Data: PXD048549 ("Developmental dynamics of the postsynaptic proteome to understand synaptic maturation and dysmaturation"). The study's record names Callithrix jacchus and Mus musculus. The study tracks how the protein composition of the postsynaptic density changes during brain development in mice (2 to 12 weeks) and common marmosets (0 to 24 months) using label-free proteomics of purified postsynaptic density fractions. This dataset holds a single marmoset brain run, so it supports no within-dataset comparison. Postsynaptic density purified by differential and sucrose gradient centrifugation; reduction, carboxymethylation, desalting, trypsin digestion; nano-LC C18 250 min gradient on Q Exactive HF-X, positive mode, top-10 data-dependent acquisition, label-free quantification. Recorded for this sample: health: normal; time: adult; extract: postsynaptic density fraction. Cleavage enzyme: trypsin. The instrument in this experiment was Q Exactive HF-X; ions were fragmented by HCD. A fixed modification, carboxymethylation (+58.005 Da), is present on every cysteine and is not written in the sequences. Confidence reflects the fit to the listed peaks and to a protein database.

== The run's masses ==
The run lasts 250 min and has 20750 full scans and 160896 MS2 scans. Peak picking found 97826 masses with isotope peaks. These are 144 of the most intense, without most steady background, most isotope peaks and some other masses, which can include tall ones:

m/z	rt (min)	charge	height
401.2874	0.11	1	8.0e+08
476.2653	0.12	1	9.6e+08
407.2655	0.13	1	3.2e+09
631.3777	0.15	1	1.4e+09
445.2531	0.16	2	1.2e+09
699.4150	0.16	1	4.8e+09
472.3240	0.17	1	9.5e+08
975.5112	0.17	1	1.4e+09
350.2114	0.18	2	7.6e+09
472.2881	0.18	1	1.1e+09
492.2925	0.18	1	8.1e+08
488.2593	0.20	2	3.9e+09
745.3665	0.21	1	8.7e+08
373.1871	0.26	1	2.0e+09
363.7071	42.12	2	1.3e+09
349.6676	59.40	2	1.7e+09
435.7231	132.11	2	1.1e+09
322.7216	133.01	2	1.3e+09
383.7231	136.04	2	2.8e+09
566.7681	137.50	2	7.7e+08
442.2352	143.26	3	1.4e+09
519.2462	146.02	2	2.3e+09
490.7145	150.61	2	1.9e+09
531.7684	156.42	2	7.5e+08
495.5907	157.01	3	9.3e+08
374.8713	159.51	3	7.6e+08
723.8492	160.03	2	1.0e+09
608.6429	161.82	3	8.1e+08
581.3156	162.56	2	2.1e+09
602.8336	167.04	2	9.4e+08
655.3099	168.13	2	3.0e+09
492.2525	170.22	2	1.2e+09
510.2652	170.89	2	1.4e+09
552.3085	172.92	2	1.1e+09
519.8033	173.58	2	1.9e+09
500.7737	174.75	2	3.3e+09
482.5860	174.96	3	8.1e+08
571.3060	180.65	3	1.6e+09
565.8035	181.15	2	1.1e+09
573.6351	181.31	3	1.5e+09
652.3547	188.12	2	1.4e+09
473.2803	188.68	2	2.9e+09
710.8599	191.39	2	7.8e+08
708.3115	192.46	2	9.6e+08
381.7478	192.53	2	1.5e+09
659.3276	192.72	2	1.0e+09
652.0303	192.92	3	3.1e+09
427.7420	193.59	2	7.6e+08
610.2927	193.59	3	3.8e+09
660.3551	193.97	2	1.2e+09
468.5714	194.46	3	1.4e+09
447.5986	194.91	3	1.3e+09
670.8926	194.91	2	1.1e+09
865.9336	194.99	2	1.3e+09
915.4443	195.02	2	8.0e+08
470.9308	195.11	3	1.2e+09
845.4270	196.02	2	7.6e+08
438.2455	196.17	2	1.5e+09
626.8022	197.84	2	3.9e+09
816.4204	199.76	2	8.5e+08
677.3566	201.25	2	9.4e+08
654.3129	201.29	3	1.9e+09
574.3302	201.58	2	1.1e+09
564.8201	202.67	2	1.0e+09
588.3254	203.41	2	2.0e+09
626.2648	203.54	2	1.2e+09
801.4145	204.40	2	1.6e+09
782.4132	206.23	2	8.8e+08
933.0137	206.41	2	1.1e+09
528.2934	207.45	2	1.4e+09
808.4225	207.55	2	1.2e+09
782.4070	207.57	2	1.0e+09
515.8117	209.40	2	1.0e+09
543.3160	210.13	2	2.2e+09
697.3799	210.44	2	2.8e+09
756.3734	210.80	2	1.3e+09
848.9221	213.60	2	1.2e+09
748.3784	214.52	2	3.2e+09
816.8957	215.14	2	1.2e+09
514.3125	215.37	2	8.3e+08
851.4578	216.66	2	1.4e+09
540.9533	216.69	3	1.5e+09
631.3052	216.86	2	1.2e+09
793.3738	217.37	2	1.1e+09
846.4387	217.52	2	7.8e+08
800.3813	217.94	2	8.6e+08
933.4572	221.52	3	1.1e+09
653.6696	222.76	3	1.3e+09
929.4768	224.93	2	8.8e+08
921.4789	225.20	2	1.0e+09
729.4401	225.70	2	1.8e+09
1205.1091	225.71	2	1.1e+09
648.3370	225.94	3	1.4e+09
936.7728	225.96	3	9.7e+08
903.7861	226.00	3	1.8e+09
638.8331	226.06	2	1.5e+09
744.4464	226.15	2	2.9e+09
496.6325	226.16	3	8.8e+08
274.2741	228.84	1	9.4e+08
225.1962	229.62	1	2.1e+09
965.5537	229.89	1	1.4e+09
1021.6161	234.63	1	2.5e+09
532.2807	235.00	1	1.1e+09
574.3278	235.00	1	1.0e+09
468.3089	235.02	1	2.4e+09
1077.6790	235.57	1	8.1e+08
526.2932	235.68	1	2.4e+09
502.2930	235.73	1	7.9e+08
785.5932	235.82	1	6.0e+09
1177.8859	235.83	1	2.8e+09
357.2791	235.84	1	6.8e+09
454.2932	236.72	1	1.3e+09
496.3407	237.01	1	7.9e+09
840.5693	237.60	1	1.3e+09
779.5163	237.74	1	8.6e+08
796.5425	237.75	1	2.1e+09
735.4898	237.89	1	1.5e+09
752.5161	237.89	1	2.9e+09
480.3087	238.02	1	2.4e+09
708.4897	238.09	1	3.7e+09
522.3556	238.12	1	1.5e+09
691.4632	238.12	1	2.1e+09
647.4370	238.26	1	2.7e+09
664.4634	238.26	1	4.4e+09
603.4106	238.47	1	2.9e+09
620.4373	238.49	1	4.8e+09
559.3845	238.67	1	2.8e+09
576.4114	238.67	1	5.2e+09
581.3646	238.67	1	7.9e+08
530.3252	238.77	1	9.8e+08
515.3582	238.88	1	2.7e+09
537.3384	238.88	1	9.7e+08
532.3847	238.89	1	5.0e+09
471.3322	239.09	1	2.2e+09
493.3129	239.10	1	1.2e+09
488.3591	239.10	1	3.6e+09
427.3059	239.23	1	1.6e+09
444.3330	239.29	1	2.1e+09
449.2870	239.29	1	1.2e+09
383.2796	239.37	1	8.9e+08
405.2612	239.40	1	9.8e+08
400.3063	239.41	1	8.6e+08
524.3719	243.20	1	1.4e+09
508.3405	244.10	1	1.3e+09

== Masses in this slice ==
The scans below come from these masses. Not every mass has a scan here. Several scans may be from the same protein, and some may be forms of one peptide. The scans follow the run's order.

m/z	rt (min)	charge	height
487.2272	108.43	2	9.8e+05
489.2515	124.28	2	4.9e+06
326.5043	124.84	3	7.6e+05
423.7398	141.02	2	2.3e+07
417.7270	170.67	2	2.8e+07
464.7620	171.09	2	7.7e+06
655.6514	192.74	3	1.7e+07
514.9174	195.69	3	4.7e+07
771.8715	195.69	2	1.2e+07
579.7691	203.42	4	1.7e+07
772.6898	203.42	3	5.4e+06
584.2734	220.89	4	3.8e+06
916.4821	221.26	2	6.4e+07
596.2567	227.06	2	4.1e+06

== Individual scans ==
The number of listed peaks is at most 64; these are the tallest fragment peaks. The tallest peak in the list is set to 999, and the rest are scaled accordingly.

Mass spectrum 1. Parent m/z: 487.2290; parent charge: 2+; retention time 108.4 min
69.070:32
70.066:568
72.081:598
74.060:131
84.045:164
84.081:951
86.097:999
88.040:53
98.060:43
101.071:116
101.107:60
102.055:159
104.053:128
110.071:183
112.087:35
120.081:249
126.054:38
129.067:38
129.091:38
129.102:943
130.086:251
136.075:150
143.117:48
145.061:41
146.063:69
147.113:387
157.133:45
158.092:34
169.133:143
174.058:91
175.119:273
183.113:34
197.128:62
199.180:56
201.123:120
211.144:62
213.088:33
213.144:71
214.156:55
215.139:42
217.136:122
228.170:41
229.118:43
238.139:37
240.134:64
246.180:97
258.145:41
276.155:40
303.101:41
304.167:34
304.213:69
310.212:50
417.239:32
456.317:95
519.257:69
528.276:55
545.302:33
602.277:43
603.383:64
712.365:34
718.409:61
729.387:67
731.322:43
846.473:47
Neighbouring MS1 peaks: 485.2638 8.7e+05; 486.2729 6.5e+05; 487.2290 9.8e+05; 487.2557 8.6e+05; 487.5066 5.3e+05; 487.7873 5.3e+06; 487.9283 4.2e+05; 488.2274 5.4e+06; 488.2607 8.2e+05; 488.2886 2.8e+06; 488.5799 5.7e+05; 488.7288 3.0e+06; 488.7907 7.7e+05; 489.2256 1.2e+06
Fragment ions: no ion series assigned
Peptide matches: no confident match
Several fragments fit a peptide of similar m/z: KQDFPLVK, charge 2, m/z 487.79; its peaks: 147.113 [y1], 246.180 [y2], 456.317 [y4], 519.257 [b4], 603.383 [y5], 718.409 [y6], 846.473 [y7]

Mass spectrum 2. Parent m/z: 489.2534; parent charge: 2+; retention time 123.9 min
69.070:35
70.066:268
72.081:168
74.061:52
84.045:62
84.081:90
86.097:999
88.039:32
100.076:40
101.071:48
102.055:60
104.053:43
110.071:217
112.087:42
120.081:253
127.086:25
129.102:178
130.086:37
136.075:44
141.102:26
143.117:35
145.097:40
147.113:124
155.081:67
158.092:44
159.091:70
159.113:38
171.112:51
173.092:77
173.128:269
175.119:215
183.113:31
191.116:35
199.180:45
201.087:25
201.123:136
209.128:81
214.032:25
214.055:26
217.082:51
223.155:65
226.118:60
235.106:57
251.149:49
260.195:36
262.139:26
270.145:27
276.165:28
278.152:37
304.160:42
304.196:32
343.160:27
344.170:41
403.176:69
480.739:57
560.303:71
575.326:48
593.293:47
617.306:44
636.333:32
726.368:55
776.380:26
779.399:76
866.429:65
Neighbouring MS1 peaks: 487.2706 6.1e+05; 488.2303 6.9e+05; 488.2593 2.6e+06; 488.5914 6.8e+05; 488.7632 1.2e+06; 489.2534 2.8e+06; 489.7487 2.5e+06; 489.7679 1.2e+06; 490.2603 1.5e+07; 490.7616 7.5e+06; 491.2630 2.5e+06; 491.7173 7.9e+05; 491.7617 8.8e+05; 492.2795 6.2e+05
Fragment ions: 86.097 [imm(L/I)], 175.119 [y1], 159.091 [imm(W)], 403.176 [b3], 480.739 [parent-NH3++], 74.061 [imm(T)], 575.326 [y4], 617.306 [b5], 158.092 [y1-NH3], 104.053 [imm(M)], 112.087 [imm(R-NH3)], 344.170 [y2-NH3], 88.039 [imm(D)]
Peptide matches:
1. RMDTIWR (fair)
From: NADH dehydrogenase [ubiquinone] iron-sulfur protein 5 (NDUFS5, F7B8U9), if the peptide is right

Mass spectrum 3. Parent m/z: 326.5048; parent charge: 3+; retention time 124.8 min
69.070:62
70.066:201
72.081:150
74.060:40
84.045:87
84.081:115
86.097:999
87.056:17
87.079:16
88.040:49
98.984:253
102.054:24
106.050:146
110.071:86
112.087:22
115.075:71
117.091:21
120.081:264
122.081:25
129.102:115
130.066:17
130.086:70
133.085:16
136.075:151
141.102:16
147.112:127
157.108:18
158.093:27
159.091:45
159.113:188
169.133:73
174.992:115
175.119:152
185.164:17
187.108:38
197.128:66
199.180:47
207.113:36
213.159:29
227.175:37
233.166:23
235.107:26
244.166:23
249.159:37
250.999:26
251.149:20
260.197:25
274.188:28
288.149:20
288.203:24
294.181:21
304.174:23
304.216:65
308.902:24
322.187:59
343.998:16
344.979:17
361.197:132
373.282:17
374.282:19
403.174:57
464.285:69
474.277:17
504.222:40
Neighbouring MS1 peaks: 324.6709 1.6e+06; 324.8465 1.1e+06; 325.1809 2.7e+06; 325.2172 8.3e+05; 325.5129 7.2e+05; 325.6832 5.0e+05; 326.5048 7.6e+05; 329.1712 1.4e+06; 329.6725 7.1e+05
Fragment ions: 86.097 [imm(L/I)], 175.119 [y1], 361.197 [y2], 403.174 [b3], 88.040 [imm(D)], 159.091 [imm(W)], 74.060 [imm(T)], 504.222 [b4], 158.093 [y1-NH3], 112.087 [imm(R-NH3)], 288.149 [b2], 157.108 [y1-H2O], 474.277 [y3]
Peptide matches:
1. RMDTIWR (good)
From: NADH dehydrogenase [ubiquinone] iron-sulfur protein 5 (NDUFS5, F7B8U9)

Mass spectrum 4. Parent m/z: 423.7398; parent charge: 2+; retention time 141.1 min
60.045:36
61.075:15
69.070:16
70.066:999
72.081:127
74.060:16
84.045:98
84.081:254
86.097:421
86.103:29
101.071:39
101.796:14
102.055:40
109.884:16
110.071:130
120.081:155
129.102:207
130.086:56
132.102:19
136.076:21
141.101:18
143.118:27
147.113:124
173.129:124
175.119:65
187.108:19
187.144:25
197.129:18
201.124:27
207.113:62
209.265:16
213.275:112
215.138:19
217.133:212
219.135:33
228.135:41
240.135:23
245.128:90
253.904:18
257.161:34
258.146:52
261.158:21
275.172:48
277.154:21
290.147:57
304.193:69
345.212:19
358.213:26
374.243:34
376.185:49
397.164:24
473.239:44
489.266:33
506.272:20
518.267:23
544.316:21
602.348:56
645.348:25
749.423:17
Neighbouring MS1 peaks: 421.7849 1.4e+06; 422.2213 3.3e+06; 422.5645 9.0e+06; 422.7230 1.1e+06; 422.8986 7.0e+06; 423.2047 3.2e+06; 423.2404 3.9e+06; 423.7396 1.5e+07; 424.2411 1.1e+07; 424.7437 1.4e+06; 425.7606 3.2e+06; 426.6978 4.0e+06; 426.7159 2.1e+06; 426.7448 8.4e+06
Fragment ions: 70.066 [imm(P)], 86.097 [imm(L/I)], 84.081 [imm(K-NH3)], 217.133 [a2], 129.102 [y1-H2O], 120.081 [imm(F)], 72.081 [imm(V)], 147.113 [y1], 84.045 [imm(Q-NH3)], 245.128 [b2], 130.086 [y1-NH3], 602.348 [y5], 258.146 [y2-NH3], 376.185 [int(FLD)], 275.172 [y2], 473.239 [b4], 228.135 [int(VQ)], 101.071 [imm(Q)], 257.161 [y2-H2O], 374.243 [y3], 489.266 [y4], 358.213 [b3], 261.158 [int(FL)], 749.423 [y6]
Peptide matches:
1. PFLDVQK (firm)
From: NADH dehydrogenase [ubiquinone] iron-sulfur protein 5 (NDUFS5, F7B8U9)

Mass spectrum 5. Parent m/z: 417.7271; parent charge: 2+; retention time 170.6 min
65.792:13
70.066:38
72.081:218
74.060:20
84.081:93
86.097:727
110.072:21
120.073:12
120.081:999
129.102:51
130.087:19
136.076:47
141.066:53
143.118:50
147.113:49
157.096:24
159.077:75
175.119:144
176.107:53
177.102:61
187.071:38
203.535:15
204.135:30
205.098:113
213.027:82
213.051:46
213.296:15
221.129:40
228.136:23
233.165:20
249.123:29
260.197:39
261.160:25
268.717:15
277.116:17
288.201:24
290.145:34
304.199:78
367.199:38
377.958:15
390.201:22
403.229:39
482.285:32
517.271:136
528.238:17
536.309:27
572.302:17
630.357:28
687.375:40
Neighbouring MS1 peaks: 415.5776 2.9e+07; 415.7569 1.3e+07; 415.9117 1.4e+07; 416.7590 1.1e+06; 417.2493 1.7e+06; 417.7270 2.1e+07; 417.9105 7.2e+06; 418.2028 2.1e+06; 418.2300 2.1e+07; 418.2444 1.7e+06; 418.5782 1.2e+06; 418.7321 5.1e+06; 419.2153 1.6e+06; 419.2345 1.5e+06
Fragment ions: 120.081 [imm(F)], 86.097 [imm(L/I)], 175.119 [y1], 517.271 [y4], 205.098 [b2], 177.102 [a2], 687.375 [y6], 403.229 [y3], 290.145 [y2], 630.357 [y5], 228.136 [int(IN)]
Peptide matches:
1. FGINLDR (firm)
From: NADH dehydrogenase [ubiquinone] iron-sulfur protein 5 (NDUFS5, F7B8U9)

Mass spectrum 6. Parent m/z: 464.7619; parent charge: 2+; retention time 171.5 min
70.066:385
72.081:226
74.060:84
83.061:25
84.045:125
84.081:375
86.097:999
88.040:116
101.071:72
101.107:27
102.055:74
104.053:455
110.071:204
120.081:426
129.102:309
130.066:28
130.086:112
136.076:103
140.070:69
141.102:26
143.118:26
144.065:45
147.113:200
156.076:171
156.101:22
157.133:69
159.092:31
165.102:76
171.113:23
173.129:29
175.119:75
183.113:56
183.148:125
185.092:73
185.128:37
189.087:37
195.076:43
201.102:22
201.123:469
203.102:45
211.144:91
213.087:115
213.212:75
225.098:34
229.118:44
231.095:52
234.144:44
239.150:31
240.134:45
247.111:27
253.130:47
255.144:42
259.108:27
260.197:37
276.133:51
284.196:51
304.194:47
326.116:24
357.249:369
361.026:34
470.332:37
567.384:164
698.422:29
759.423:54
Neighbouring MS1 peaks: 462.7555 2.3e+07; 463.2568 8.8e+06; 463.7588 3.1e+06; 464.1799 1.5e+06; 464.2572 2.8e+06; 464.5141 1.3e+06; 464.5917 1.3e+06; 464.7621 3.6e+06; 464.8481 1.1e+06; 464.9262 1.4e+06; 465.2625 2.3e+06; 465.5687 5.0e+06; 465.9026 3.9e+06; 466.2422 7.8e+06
Fragment ions: 86.097 [imm(L/I)], 104.053 [imm(M)], 70.066 [imm(P)], 84.081 [imm(K-NH3)], 357.249 [y3], 129.102 [y1-H2O], 147.113 [y1], 567.384 [y5], 183.148 [int(PL-CO)], 84.045 [imm(E-H2O)], 213.087 [b2-H2O], 130.086 [y1-NH3], 211.144 [int(PL)], 74.060 [imm(T)], 102.055 [a1], 231.095 [b2], 284.196 [y5++], 203.102 [a2], 260.197 [y2], 470.332 [y4], 698.422 [y6], 101.107 [imm(K)]
Peptide matches:
1. ETMPLPLK (firm)
From: Regulator of G-protein signaling 7-binding protein (Rgs7bp, Q8BQP9, Mus musculus)

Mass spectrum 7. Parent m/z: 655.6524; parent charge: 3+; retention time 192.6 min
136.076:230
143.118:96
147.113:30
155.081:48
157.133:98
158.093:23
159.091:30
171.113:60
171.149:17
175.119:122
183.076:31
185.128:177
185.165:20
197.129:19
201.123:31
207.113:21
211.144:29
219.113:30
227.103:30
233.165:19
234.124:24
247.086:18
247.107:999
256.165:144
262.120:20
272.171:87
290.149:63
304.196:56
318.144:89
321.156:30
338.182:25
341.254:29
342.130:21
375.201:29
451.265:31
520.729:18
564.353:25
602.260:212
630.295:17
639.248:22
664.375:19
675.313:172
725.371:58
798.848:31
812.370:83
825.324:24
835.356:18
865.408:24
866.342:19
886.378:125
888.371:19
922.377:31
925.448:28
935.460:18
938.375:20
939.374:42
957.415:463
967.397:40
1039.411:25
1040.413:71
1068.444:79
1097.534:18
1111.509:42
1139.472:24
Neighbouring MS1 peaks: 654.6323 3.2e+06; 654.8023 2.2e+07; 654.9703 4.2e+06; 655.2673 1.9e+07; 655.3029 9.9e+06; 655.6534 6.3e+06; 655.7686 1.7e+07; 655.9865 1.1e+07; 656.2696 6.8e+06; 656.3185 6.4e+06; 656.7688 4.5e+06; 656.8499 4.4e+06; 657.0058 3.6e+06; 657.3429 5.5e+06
Fragment ions: 185.128 [b2], 675.313 [y5], 256.165 [b3], 175.119 [y1], 157.133 [a2], 812.370 [y6], 1111.509 [y9], 798.848 [y14++], 925.448 [y7], 158.093 [y1-NH3]
Peptide matches:
1. LAAISGPEDGEIHPEICR (good)
From: Regulator of G-protein signaling 7-binding protein (Rgs7bp, Q8BQP9, Mus musculus)

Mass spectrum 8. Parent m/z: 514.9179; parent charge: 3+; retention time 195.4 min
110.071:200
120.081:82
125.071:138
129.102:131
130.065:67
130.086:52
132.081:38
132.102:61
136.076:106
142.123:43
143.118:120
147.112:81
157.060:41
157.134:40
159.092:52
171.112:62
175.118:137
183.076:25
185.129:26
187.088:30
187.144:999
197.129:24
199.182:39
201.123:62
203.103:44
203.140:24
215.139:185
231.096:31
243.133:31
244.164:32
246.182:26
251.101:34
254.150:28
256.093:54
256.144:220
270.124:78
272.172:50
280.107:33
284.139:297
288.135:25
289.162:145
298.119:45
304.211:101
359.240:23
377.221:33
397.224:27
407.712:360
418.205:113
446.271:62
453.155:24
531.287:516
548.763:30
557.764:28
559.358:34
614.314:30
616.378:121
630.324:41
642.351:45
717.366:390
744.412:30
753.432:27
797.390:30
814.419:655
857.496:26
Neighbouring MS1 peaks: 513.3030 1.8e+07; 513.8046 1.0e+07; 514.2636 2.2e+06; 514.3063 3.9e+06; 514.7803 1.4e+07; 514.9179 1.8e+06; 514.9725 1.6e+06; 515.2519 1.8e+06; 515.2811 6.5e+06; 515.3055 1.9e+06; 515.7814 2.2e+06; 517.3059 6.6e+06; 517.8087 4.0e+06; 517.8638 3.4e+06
Fragment ions: 110.071 [imm(H)], 175.118 [y1], 616.378 [y6], 446.271 [y4], 159.092 [imm(W)], 298.119 [b2-H2O], 559.358 [y5], 377.221 [y7++], 614.314 [y11++], 548.763 [y10-H2O++], 557.764 [y10++], 753.432 [y7], 288.135 [a2]
Peptide matches:
1. EWIECAHGIGTIR (good)
From: NADH dehydrogenase [ubiquinone] iron-sulfur protein 5 (NDUFS5, F7B8U9)
Probably mixed in: TIPWLENR, charge 2, m/z 514.78; its peaks: 215.139 [b2], 289.162 [y2], 418.205 [y3], 531.287 [y4], 717.366 [y5], 814.419 [y6]

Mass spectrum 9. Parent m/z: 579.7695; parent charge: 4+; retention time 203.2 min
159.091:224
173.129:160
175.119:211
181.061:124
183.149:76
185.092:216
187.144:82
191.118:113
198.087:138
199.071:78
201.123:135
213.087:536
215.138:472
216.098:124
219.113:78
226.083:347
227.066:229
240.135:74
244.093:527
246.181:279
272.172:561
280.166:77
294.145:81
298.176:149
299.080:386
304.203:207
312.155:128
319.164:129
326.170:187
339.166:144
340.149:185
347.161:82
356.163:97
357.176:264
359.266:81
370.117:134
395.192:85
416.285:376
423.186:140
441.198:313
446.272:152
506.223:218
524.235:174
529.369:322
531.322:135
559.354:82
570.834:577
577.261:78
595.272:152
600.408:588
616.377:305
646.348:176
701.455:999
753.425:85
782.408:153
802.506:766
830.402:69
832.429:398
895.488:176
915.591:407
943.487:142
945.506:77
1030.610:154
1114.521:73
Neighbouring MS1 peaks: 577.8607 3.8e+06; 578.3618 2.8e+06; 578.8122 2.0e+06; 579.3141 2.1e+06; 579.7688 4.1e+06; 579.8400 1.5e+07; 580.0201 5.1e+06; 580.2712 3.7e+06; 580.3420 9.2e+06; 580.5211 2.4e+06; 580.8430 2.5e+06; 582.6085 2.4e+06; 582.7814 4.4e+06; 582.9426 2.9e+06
Relative to scan 8, the neutral mass is about 773.32 Da heavier. Shared peaks include that scan's y1, y4, y5 and y6.
Fragment ions: 299.080 [b2], 616.377 [y6], 159.091 [imm(W)], 175.119 [y1], 446.272 [y4], 370.117 [b3], 559.354 [y5], 1114.521 [y10]
Peptide matches:
1. CHAFEKEWIECAHGIGTIR (good)
From: NADH dehydrogenase [ubiquinone] iron-sulfur protein 5 (NDUFS5, F7B8U9)
Probably mixed in: QDLTTALGLVK, charge 2, m/z 579.84; its peaks: 244.093 [b2], 246.181 [y2], 357.176 [b3], 359.266 [y3], 416.285 [y4], 529.369 [y5], 600.408 [y6], 701.455 [y7], 802.506 [y8], 915.591 [y9], 1030.610 [y10]

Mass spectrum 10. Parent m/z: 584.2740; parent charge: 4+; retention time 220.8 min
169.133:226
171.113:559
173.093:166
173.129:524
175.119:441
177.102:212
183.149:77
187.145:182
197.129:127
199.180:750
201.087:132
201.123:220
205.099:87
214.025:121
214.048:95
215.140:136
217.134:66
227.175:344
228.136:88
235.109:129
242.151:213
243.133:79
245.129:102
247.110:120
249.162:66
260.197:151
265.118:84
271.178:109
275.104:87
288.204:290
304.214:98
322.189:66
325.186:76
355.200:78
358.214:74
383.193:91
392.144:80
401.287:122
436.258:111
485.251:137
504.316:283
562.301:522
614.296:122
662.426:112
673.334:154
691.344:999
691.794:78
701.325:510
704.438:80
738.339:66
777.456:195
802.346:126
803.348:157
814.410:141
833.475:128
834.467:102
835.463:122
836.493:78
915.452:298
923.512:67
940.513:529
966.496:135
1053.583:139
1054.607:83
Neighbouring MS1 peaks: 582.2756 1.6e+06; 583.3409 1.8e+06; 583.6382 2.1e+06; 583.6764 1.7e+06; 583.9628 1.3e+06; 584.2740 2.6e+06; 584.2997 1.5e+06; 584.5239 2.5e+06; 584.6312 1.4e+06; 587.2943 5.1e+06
Fragment ions: 691.344 [y5], 562.301 [y4], 175.119 [y1], 288.204 [y2], 173.093 [a2], 673.334 [y5-H2O], 201.087 [b2], 401.287 [y3], 271.178 [y2-NH3], 691.794 [b11++]
Peptide matches:
1. AEKECKIEYDDFIECILR with an M+1 precursor (good)
From: NADH dehydrogenase [ubiquinone] iron-sulfur protein 5 (NDUFS5, F7B8U9)

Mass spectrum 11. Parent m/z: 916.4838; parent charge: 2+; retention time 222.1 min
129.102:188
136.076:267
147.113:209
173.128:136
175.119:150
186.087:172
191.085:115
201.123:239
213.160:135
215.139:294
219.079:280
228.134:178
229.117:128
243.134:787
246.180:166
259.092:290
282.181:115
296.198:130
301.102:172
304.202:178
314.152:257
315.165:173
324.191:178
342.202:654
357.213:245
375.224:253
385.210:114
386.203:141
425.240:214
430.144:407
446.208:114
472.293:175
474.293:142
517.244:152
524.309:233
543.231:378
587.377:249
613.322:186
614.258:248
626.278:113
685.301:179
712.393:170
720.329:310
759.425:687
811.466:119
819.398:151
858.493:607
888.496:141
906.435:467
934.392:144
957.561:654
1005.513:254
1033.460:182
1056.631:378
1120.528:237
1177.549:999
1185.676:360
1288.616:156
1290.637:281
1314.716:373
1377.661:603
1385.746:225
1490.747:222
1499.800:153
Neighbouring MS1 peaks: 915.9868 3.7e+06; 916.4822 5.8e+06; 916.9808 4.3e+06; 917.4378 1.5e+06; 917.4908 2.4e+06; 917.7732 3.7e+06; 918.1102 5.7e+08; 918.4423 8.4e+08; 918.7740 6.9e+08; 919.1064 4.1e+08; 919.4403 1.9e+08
Fragment ions: 1177.549 [y11], 243.134 [b2], 342.202 [b3], 1377.661 [y13], 906.435 [y8], 720.329 [y6], 215.139 [a2], 1290.637 [y12], 1005.513 [y9], 1120.528 [y10], 524.309 [b5-H2O], 1490.747 [y14], 324.191 [b3-H2O], 472.293 [y4], 819.398 [y7], 175.119 [y1], 385.210 [int(IGDV)]
Peptide matches:
1. ELVISIGDVSVSCPSLR (good)
From: Regulator of G-protein signaling 7-binding protein (Rgs7bp, Q8BQP9, Mus musculus)
Probably mixed in: MSINAEEVVVGDLVEVK, charge 2, m/z 915.98; its peaks: 147.113 [y1], 219.079 [b2], 246.180 [y2], 375.224 [y3], 446.208 [b4], 474.293 [y4], 517.244 [b5], 587.377 [y5], 759.425 [y7], 858.493 [y8], 957.561 [y9], 1056.631 [y10], 1185.676 [y11], 1314.716 [y12], 1385.746 [y13], 1499.800 [y14]

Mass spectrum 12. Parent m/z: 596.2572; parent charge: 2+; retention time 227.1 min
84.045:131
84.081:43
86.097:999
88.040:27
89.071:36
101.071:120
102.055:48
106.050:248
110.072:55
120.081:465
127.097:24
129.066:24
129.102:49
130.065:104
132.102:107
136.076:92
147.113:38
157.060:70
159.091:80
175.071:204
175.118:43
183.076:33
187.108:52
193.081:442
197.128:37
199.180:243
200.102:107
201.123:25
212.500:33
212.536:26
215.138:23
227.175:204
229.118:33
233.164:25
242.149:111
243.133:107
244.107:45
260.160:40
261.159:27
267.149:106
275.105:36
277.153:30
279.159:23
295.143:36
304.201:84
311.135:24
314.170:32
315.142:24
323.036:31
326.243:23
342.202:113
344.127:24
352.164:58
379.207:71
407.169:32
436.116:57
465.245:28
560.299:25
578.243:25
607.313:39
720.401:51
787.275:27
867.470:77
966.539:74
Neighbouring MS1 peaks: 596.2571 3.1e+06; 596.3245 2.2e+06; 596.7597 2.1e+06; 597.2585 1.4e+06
Fragment ions: 86.097 [imm(L/I)], 120.081 [imm(F)], 193.081 [y2], 106.050 [y1], 175.071 [y2-H2O], 267.149 [a2], 352.164 [b3], 436.116 [int(LCC)], 187.108 [int(VS)], 275.105 [int(LC)], 295.143 [b2], 323.036 [int(CC)], 465.245 [b4], 787.275 [b6], 88.040 [y1-H2O]
Peptide matches:
1. FFGLCCLVSS (firm)
From: Regulator of G-protein signaling 7-binding protein (Rgs7bp, Q8BQP9, Mus musculus)
Probably mixed in: LLVFLLDGFR, charge 2, m/z 596.86; its peaks: 175.118 [y1], 227.175 [b2], 326.243 [b3], 379.207 [y3], 720.401 [y6], 867.470 [y7], 966.539 [y8]

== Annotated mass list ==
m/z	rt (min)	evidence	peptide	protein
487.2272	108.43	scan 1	unlabelled	-
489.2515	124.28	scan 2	RMDTIWR (uncertain)	NDUFS5, if the peptide is right
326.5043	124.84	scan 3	RMDTIWR	NDUFS5
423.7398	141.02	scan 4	PFLDVQK	NDUFS5
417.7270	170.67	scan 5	FGINLDR	NDUFS5
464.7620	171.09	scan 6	ETMPLPLK	Rgs7bp
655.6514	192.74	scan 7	LAAISGPEDGEIHPEICR	Rgs7bp
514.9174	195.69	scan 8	EWIECAHGIGTIR	NDUFS5
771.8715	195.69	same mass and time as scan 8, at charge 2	EWIECAHGIGTIR	NDUFS5
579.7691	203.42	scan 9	CHAFEKEWIECAHGIGTIR	NDUFS5
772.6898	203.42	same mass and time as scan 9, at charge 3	CHAFEKEWIECAHGIGTIR	NDUFS5
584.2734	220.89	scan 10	AEKECKIEYDDFIECILR with an M+1 precursor	NDUFS5
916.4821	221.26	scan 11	ELVISIGDVSVSCPSLR	Rgs7bp
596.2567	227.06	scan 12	FFGLCCLVSS	Rgs7bp

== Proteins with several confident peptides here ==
- Scans 3, 4, 5, 8, 9 and 10: 6 peptides of NADH dehydrogenase [ubiquinone] iron-sulfur protein 5 (NDUFS5, F7B8U9). These scans cover residues 2-8, 10-16, 33-69 and 75-81 of its 106 residues. Scan 2 may belong here too.
- Scans 6, 7, 11 and 12: 4 peptides of Regulator of G-protein signaling 7-binding protein (Rgs7bp, Q8BQP9, Mus musculus). These scans cover residues 69-85, 106-123, 218-225 and 248-257 of its 257 residues.